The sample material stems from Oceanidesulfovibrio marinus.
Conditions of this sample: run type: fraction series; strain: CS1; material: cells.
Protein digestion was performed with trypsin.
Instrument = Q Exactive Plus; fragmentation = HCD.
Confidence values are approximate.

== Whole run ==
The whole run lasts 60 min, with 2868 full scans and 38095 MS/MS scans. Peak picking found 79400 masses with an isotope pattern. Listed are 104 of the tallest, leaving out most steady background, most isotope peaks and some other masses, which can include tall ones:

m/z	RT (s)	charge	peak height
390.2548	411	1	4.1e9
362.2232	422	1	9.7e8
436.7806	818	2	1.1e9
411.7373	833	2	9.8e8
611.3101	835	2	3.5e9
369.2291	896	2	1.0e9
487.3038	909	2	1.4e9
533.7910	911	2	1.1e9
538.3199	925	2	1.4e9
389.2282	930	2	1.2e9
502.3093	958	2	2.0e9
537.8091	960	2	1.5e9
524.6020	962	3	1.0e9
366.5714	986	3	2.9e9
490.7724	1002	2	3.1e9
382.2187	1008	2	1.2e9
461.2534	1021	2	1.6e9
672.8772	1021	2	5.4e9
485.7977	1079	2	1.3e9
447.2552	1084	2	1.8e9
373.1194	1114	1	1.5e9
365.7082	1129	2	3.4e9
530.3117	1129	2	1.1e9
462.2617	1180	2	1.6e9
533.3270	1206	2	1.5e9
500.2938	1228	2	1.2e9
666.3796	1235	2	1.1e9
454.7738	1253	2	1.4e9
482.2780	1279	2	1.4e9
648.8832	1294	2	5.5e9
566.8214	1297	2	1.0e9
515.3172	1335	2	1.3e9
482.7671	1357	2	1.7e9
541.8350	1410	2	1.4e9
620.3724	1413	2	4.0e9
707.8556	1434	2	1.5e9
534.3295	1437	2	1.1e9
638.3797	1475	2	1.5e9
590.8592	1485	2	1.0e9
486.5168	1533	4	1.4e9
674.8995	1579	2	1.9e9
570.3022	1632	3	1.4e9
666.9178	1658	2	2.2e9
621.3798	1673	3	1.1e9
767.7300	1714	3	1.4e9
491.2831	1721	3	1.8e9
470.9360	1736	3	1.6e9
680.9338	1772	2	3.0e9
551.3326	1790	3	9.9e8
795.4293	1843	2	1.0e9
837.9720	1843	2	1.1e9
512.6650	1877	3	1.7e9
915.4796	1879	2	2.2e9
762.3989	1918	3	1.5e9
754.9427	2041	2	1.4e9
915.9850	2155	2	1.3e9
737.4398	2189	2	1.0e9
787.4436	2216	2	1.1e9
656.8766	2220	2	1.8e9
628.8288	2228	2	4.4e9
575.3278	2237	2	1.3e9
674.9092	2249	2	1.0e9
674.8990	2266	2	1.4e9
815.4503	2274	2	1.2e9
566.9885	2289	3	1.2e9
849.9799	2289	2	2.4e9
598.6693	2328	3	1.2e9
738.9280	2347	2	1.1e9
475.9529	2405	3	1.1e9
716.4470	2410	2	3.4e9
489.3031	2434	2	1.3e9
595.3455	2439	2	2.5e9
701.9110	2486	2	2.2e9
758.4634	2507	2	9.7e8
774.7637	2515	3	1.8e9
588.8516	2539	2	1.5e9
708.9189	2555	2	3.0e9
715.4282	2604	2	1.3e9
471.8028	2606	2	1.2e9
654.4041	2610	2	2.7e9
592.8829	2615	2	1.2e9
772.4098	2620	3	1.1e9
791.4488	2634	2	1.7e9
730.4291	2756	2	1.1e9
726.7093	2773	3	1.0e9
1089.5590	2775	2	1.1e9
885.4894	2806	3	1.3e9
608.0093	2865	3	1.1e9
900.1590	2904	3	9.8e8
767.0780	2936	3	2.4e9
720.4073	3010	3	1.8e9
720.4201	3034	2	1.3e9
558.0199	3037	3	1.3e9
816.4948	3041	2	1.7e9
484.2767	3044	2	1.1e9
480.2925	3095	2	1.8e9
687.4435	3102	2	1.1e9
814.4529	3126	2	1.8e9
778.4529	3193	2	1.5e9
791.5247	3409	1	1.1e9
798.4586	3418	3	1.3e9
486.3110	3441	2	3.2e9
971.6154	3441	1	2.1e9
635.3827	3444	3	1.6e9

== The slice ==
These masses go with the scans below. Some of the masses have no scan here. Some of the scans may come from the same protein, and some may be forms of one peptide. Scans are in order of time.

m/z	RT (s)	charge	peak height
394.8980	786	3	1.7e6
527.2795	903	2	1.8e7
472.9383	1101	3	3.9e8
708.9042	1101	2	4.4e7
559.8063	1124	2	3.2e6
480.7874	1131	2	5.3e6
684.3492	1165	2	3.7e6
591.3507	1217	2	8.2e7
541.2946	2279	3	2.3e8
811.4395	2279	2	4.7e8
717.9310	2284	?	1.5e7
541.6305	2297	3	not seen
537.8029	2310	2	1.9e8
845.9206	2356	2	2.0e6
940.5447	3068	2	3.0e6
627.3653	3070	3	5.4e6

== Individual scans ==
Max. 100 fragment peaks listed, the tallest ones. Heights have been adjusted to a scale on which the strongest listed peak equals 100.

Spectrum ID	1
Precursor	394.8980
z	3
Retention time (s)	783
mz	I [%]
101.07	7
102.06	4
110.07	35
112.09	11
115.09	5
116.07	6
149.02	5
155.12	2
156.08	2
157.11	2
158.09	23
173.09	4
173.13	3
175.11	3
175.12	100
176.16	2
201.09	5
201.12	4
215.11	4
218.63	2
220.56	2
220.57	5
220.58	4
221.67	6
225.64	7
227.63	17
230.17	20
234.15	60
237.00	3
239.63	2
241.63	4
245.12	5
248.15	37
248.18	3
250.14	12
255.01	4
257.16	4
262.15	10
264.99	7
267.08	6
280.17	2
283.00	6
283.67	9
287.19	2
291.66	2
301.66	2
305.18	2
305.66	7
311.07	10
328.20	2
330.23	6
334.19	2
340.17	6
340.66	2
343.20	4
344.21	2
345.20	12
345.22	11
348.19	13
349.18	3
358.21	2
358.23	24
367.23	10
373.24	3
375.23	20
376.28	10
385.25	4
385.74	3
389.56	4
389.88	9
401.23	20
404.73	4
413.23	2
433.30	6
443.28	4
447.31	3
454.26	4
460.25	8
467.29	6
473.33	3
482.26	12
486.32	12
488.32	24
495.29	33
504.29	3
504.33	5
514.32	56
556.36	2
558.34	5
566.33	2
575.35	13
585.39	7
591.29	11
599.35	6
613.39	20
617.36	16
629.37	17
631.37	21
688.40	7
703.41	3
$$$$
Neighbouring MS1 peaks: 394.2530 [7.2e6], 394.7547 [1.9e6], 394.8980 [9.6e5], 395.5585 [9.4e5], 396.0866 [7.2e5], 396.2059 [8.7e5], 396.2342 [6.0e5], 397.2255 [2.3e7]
Likeliest peptide: (tmt)-QHAELLSR (confidence 0.99)
Marked peaks: 175.12 y1; 262.15 y2; 375.23 y3; 488.32 y4; 617.36 y5; 688.40 y6; 413.23 y7 2+; 358.23 b1; 495.29 b2; 248.15 b2 2+; 566.33 b3; 283.67 b3 2+; 348.19 b4 2+; 404.73 b5 2+; 157.11 y1-H2O; 158.09 y1-NH3; 245.12 y2-NH3; 358.21 y3-NH3; 599.35 y5-H2O; 239.63 b2-NH3 2+; 330.23 a1; 467.29 a2; 101.07 imm Q; 102.06 imm E; 110.07 imm H; 112.09 imm R-NH3; 230.17 cleaved tag

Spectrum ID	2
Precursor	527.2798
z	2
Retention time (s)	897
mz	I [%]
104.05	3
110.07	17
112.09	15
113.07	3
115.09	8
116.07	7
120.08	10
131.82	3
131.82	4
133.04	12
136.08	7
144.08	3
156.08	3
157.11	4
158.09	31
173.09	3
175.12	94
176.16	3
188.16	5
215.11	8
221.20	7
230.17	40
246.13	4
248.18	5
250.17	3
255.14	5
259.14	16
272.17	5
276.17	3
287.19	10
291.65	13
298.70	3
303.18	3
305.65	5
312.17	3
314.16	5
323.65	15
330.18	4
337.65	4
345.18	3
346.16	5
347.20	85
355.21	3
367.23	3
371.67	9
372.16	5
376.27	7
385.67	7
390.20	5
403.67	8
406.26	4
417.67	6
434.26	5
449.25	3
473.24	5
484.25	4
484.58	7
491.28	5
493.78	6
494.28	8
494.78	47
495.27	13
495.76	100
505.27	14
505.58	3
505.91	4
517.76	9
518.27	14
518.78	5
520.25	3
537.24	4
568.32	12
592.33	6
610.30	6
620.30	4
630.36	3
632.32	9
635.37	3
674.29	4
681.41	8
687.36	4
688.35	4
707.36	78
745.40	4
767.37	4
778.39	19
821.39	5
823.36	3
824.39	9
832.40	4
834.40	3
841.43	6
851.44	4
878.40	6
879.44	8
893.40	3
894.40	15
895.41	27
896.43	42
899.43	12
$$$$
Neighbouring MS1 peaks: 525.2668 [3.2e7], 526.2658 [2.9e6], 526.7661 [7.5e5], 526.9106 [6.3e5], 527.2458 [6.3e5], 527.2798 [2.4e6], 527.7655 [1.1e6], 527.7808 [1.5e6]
Likeliest peptide: no confident match

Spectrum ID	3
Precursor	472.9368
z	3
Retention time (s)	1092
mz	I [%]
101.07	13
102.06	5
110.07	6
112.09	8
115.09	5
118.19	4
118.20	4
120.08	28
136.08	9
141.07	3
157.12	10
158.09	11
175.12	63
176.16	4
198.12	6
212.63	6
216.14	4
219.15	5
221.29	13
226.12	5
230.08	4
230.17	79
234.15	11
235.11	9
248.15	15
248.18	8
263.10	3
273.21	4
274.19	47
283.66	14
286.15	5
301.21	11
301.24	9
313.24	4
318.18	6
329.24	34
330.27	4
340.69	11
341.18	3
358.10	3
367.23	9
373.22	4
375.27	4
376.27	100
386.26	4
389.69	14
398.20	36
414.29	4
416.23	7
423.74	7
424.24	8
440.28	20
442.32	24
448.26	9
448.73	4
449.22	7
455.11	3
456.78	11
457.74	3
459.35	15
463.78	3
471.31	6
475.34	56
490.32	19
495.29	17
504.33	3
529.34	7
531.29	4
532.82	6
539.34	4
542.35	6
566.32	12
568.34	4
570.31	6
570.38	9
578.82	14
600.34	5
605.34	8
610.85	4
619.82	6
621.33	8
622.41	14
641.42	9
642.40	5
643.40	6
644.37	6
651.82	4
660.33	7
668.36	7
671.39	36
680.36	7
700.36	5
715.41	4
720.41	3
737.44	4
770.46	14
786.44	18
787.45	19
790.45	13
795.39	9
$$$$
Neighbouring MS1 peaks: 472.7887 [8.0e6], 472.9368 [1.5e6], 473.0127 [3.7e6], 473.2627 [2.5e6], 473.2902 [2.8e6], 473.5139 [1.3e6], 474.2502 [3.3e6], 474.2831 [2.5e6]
Likeliest peptide: (tmt)-HGAANDFVK(tmt) (confidence 0.99)
Marked peaks: 376.27 y1; 475.34 y2; 622.41 y3; 737.44 y4; 367.23 b1; 424.24 b2; 212.63 b2 2+; 495.29 b3; 248.15 b3 2+; 566.32 b4; 283.66 b4 2+; 680.36 b5; 340.69 b5 2+; 795.39 b6; 398.20 b6 2+; 720.41 y4-NH3; 389.69 b6-NH3 2+; 110.07 imm H; 120.08 imm F; 230.17 cleaved tag

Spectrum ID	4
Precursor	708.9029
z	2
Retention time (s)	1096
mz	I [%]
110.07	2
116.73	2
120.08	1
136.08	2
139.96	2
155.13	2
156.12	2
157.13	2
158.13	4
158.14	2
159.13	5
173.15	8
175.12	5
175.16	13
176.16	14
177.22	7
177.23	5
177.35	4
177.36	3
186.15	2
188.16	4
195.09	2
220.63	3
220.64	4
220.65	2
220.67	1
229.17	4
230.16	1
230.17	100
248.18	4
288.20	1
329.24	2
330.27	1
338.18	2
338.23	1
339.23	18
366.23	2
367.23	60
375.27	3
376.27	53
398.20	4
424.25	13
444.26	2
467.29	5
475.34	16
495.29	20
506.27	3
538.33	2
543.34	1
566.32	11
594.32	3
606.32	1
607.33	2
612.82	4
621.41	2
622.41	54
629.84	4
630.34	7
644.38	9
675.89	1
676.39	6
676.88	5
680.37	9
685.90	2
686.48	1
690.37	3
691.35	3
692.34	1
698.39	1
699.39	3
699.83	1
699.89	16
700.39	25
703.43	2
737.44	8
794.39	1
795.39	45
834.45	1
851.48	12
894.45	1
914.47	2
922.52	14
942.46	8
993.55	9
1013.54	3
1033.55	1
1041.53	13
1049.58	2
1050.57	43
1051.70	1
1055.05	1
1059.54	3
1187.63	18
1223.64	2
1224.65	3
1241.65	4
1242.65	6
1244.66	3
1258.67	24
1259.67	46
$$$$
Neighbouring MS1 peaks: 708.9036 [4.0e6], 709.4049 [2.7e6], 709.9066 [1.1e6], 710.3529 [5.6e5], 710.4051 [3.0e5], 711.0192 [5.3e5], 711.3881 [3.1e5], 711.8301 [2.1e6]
The same neutral mass as scan 3, at another charge and at about the same time. Recurring here: scan 3's b4, b5, b6, b6 2+, y1, y2, y3 and y4.
Likeliest peptide: (tmt)-HGAANDFVK(tmt) (confidence 0.99)
Marked peaks: 376.27 y1; 475.34 y2; 622.41 y3; 737.44 y4; 851.48 y5; 922.52 y6; 993.55 y7; 1050.57 y8; 367.23 b1; 424.25 b2; 495.29 b3; 566.32 b4; 680.37 b5; 795.39 b6; 398.20 b6 2+; 942.46 b7; 1041.53 b8; 834.45 y5-NH3; 1033.55 y8-NH3; 339.23 a1; 467.29 a3; 538.33 a4; 914.47 a7; 1013.54 a8; 699.89 p-H2O 2+; 700.39 p-NH3 2+; 110.07 imm H; 120.08 imm F; 230.17 cleaved tag

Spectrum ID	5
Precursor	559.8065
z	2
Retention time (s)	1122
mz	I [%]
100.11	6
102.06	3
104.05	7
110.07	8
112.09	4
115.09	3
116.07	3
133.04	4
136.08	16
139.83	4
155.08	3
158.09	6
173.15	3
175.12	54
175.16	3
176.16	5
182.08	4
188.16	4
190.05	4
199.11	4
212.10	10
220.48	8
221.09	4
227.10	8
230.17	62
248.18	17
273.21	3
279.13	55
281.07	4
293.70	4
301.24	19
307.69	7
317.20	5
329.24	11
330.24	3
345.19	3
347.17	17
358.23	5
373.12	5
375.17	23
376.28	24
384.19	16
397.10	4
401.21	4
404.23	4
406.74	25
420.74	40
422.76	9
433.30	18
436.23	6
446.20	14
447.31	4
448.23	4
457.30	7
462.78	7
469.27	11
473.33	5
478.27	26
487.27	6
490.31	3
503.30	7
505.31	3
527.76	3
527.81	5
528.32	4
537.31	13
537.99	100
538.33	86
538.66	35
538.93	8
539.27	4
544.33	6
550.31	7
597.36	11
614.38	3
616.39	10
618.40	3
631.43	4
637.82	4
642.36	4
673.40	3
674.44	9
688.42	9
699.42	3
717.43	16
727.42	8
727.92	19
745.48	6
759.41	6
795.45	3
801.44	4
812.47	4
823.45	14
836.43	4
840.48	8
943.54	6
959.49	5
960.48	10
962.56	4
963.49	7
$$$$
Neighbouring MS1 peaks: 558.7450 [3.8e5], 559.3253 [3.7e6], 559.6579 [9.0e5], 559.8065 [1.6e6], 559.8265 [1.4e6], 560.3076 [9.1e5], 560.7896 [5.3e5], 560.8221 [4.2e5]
Likeliest peptide: unassigned

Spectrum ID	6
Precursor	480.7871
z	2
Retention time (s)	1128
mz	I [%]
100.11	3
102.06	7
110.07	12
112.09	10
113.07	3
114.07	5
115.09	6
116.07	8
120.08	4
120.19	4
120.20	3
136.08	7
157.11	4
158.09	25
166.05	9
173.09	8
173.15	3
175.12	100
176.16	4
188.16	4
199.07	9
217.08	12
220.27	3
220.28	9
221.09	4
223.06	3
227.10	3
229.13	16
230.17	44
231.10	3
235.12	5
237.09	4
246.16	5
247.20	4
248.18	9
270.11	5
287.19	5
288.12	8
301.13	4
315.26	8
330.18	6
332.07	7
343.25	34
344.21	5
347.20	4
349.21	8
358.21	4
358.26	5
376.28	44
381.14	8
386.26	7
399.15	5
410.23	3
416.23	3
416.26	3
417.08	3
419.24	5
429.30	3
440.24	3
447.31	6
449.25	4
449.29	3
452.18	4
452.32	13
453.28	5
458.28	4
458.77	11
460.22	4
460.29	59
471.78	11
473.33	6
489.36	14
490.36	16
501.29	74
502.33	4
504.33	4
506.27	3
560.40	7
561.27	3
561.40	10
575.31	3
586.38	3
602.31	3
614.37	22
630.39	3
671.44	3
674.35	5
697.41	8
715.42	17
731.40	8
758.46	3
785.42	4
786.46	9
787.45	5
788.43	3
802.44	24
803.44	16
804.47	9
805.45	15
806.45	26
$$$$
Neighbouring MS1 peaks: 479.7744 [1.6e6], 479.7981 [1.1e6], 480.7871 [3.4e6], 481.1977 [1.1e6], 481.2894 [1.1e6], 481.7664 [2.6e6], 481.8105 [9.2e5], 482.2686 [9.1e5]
Likeliest peptide: (tmt)-GVDITAR (confidence 0.99)
Marked peaks: 175.12 y1; 246.16 y2; 347.20 y3; 460.29 y4; 575.31 y5; 287.19 b1; 386.26 b2; 501.29 b3; 614.37 b4; 715.42 b5; 157.11 y1-H2O; 158.09 y1-NH3; 229.13 y2-NH3; 330.18 y3-NH3; 697.41 b5-H2O; 358.26 a2; 586.38 a4; 471.78 p-H2O 2+; 112.09 imm R-NH3; 230.17 cleaved tag

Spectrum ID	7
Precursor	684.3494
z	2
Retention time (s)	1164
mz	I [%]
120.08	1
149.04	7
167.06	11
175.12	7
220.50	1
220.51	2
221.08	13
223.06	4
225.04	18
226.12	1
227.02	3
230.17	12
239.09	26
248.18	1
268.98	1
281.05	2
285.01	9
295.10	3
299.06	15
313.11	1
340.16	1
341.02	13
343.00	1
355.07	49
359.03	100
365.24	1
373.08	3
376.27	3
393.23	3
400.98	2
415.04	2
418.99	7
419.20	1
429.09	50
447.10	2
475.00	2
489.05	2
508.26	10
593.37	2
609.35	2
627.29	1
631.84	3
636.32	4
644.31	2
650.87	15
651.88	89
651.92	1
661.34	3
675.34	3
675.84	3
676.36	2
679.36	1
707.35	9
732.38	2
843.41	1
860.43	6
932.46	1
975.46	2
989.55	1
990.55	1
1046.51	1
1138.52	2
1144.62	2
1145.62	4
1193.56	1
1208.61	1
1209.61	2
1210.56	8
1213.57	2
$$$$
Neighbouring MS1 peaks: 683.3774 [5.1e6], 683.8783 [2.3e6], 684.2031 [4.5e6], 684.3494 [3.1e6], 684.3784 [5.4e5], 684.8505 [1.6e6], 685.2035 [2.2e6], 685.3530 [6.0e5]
Likeliest peptide: (tmt)-YDQAPQNFR (confidence 0.90)
Marked peaks: 175.12 y1; 661.34 y5; 732.38 y6; 860.43 y7; 975.46 y8; 393.23 b1; 508.26 b2; 636.32 b3; 707.35 b4; 932.46 b6; 1046.51 b7; 1193.56 b8; 419.20 y3-NH3; 644.31 y5-NH3; 843.41 y7-NH3; 365.24 a1; 679.36 a4; 675.34 p-H2O 2+; 675.84 p-NH3 2+; 120.08 imm F; 230.17 cleaved tag

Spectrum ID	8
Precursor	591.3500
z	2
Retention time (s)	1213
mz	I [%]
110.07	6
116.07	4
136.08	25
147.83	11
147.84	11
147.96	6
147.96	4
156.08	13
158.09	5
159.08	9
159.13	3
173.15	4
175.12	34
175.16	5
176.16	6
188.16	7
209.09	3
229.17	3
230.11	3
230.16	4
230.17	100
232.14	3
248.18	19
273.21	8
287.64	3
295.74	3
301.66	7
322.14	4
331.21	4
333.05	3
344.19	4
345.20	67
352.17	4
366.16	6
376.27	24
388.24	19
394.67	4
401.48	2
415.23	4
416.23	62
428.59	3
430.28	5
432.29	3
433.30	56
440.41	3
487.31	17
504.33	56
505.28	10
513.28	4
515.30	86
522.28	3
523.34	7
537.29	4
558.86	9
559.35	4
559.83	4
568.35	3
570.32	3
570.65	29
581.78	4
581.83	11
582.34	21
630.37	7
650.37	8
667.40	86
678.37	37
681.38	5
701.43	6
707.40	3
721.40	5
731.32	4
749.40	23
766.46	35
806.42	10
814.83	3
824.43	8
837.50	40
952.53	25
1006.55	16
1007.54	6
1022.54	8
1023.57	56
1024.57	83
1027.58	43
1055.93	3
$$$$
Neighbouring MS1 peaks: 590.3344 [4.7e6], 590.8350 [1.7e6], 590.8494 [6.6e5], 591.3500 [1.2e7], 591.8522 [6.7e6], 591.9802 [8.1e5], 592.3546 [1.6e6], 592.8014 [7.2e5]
Likeliest peptide: (tmt)-DAVYAGK(tmt) (confidence 0.99)
Marked peaks: 376.27 y1; 433.30 y2; 504.33 y3; 667.40 y4; 766.46 y5; 837.50 y6; 345.20 b1; 416.23 b2; 515.30 b3; 678.37 b4; 749.40 b5; 806.42 b6; 650.37 y4-NH3; 388.24 a2; 487.31 a3; 721.40 a5; 582.34 p-H2O 2+; 136.08 imm Y; 230.17 cleaved tag

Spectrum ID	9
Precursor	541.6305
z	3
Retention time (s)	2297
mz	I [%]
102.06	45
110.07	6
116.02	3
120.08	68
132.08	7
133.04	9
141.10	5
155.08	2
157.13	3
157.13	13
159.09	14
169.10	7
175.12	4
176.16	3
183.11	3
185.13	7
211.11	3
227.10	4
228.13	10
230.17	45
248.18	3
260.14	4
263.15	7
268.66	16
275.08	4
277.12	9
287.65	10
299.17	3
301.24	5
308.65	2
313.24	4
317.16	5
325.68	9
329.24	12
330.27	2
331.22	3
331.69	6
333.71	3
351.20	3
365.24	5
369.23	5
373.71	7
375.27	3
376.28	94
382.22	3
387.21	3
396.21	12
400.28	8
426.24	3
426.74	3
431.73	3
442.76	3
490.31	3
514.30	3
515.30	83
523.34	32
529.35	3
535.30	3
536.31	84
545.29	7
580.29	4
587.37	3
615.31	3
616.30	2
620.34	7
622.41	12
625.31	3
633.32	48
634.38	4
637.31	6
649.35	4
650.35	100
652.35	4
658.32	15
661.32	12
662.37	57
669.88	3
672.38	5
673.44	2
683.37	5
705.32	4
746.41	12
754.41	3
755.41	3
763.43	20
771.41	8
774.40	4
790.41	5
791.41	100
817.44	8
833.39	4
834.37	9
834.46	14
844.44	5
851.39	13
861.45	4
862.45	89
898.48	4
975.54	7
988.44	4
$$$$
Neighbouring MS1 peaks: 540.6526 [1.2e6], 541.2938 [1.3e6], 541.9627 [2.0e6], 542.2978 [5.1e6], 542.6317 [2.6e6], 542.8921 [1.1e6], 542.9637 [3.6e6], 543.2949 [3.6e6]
Likeliest peptide: (tmt)-TPDDLPAFC(cam)K(tmt) via the M+1 peak (confidence 0.99)
Marked peaks: 376.28 y1; 536.31 y2; 268.66 y2 2+; 683.37 y3; 754.41 y4; 426.24 y5 2+; 331.22 b1; 658.32 b4; 771.41 b5; 260.14 y2-NH3 2+; 400.28 a2; 515.30 a3; 120.08 imm F; 133.04 imm C(cam); 230.17 cleaved tag; 426.74 y5 2+ M+1; 755.41 y4 M+1

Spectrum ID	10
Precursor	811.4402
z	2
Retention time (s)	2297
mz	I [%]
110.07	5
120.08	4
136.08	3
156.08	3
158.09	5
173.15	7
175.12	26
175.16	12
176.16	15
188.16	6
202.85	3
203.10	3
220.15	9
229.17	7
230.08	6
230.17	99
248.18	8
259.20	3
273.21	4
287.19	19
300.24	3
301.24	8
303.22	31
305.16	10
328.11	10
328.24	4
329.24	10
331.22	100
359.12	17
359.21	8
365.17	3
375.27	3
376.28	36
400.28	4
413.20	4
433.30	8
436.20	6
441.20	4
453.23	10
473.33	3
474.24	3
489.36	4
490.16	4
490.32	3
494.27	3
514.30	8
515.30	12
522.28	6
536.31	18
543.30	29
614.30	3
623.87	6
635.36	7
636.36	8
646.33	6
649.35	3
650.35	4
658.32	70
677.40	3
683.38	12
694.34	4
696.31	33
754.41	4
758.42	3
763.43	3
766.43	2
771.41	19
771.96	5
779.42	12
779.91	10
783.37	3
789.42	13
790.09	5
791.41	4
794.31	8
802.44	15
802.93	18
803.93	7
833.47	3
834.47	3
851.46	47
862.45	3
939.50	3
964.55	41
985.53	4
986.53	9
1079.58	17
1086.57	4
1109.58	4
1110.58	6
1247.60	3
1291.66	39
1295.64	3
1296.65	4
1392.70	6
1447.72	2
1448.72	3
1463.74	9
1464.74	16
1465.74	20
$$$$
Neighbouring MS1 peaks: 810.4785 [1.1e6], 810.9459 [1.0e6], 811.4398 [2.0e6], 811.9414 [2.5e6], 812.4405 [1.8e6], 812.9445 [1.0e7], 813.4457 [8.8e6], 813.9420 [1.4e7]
Likeliest peptide: (tmt)-TPDDLPAFC(cam)K(tmt) (confidence 0.99)
Marked peaks: 376.28 y1; 536.31 y2; 683.38 y3; 754.41 y4; 851.46 y5; 964.55 y6; 1079.58 y7; 1291.66 y9; 646.33 y9 2+; 331.22 b1; 543.30 b3; 658.32 b4; 771.41 b5; 939.50 b7; 1086.57 b8; 303.22 a1; 400.28 a2; 515.30 a3; 802.44 p-H2O 2+; 328.11 internal-PDD; 441.20 internal-PDDL; 120.08 imm F; 230.17 cleaved tag; 802.93 p-H2O 2+ M+1

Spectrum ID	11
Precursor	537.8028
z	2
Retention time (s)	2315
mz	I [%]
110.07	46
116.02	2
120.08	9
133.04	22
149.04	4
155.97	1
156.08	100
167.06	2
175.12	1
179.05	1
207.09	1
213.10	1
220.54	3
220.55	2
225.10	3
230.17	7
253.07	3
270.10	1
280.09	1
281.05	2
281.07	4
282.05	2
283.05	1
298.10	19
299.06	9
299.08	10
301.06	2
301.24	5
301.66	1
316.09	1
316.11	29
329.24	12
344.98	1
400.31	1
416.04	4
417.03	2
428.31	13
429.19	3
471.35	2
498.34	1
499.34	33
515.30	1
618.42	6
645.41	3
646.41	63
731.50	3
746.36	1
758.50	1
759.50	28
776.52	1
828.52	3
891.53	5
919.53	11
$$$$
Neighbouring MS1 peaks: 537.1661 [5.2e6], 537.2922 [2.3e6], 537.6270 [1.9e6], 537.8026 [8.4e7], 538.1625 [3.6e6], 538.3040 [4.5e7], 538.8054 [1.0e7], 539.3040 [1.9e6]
Likeliest peptide: (tmt)-VVAFIC(cam)H (confidence 0.98)
Marked peaks: 156.08 y1; 316.11 y2; 429.19 y3; 746.36 y6; 329.24 b1; 428.31 b2; 499.34 b3; 646.41 b4; 759.50 b5; 919.53 b6; 298.10 y2-H2O; 301.24 a1; 400.31 a2; 471.35 a3; 618.42 a4; 731.50 a5; 891.53 a6; 110.07 imm H; 120.08 imm F; 133.04 imm C(cam); 230.17 cleaved tag

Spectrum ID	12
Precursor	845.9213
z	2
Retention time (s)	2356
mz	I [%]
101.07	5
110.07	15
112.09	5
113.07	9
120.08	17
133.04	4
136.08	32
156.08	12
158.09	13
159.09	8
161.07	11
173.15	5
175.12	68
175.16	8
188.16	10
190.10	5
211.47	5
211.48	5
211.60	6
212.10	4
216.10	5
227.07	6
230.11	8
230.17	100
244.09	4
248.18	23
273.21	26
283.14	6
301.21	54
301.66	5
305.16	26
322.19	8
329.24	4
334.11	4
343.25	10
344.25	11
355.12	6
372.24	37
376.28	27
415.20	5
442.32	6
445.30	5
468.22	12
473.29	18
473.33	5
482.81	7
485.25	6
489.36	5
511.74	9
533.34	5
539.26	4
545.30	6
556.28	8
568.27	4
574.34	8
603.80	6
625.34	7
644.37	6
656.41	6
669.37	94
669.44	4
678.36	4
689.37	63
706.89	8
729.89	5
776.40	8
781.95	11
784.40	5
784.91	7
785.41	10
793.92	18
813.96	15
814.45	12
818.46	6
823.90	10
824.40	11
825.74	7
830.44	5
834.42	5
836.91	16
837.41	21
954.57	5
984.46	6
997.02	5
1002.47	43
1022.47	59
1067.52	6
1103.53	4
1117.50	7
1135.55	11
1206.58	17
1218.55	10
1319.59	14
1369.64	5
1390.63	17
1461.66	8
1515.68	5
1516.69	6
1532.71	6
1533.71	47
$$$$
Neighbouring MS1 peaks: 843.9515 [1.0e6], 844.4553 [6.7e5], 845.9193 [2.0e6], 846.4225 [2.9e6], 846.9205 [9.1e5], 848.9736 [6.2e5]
Likeliest peptide: (tmt)-AATTDSMDLAYFR (confidence 0.99)
Marked peaks: 175.12 y1; 322.19 y2; 485.25 y3; 669.37 y5; 784.40 y6; 1002.47 y8; 1117.50 y9; 1218.55 y10; 1319.59 y11; 1390.63 y12; 301.21 b1; 372.24 b2; 473.29 b3; 574.34 b4; 689.37 b5; 776.40 b6; 1022.47 b8; 1135.55 b9; 1206.58 b10; 1369.64 b11; 158.09 y1-NH3; 305.16 y2-NH3; 468.22 y3-NH3; 539.26 y4-NH3; 984.46 y8-H2O; 273.21 a1; 344.25 a2; 445.30 a3; 836.91 p-H2O 2+; 334.11 internal-DSM; 112.09 imm R-NH3; 120.08 imm F; 136.08 imm Y; 230.17 cleaved tag; 837.41 p-H2O 2+ M+1

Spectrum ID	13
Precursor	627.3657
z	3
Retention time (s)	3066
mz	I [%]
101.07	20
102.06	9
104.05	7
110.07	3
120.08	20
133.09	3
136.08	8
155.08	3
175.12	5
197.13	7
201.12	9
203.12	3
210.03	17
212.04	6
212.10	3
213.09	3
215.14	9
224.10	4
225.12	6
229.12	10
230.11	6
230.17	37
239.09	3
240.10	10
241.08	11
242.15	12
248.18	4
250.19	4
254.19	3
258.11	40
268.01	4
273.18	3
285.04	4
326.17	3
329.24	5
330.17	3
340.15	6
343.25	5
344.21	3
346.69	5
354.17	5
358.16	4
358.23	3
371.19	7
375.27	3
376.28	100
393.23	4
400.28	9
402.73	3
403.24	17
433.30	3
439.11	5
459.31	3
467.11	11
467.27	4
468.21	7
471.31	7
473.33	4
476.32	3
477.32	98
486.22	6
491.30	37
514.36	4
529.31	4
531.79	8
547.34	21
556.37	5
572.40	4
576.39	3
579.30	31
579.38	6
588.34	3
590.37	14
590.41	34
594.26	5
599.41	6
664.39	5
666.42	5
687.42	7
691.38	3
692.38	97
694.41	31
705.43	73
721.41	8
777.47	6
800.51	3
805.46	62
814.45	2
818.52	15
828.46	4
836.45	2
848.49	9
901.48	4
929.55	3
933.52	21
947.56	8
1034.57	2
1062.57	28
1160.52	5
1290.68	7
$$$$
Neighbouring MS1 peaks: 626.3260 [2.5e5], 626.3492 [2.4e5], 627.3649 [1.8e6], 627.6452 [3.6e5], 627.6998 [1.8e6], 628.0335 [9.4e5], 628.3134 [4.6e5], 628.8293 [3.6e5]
Likeliest peptide: (tmt)-YGELIQEIDLTK(tmt) (confidence 0.99)
Marked peaks: 376.28 y1; 477.32 y2; 590.41 y3; 705.43 y4; 818.52 y5; 947.56 y6; 393.23 b1; 579.30 b3; 692.38 b4; 805.46 b5; 933.52 b6; 1062.57 b7; 1290.68 b9; 459.31 y2-H2O; 572.40 y3-H2O; 687.42 y4-H2O; 344.21 y4-H2O 2+; 800.51 y5-H2O; 929.55 y6-H2O; 529.31 y7-H2O 2+; 664.39 a4; 777.47 a5; 1034.57 a7; 197.13 internal-LT-H2O; 201.12 internal-ID-CO; 215.14 internal-LT; 229.12 internal-ID; 230.11 internal-QE-CO; 240.10 internal-QE-H2O; 242.15 internal-IQ; 258.11 internal-QE; 330.17 internal-DLT; 340.15 internal-EID-H2O; 358.16 internal-EID; 371.19 internal-IQE; 486.22 internal-QEID; 101.07 imm Q; 102.06 imm E; 136.08 imm Y; 230.17 cleaved tag

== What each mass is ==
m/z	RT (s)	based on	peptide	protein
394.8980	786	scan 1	(tmt)-QHAELLSR	Peptidase M24 (A0A6P1ZLJ3)
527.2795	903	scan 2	no label	-
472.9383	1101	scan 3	(tmt)-HGAANDFVK(tmt)	Protease (A0A6P1ZHW7)
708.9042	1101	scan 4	(tmt)-HGAANDFVK(tmt)	Protease (A0A6P1ZHW7)
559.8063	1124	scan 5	no label	-
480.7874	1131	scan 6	(tmt)-GVDITAR	Peptidase M24 (A0A6P1ZLJ3)
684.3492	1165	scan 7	(tmt)-YDQAPQNFR	Uncharacterized protein (A0ABX6NKF5)
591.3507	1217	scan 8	(tmt)-DAVYAGK(tmt)	Protease (A0A6P1ZHW7)
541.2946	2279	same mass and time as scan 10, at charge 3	(tmt)-TPDDLPAFC(cam)K(tmt)	Protease (A0A6P1ZHW7)
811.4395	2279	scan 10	(tmt)-TPDDLPAFC(cam)K(tmt)	Protease (A0A6P1ZHW7)
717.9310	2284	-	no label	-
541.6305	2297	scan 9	(tmt)-TPDDLPAFC(cam)K(tmt) via the M+1 peak	Protease (A0A6P1ZHW7)
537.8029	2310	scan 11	(tmt)-VVAFIC(cam)H	Protease (A0A6P1ZHW7)
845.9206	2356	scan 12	(tmt)-AATTDSMDLAYFR	Uncharacterized protein (A0ABX6NKF5)
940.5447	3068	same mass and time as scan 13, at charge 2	(tmt)-YGELIQEIDLTK(tmt)	Uncharacterized protein (A0ABX6NKF5)
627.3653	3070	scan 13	(tmt)-YGELIQEIDLTK(tmt)	Uncharacterized protein (A0ABX6NKF5)

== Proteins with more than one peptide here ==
- Scans 1 and 6: 2 peptides of Peptidase M24 (DQK91_01785, A0A6P1ZLJ3). These scans cover residues 69-76 and 202-208 of its 299 residues.
- Scans 3, 4, 8, 9, 10 and 11: 4 peptides of Protease (DQK91_14170, A0A6P1ZHW7). These scans cover residues 44-50, 86-94, 102-108 and 157-166 of its 174 residues.
- Scans 7, 12 and 13: 3 peptides of Uncharacterized protein (E8L03_20605, A0ABX6NKF5). These scans cover residues 22-30, 222-233 and 293-305 of its 401 residues.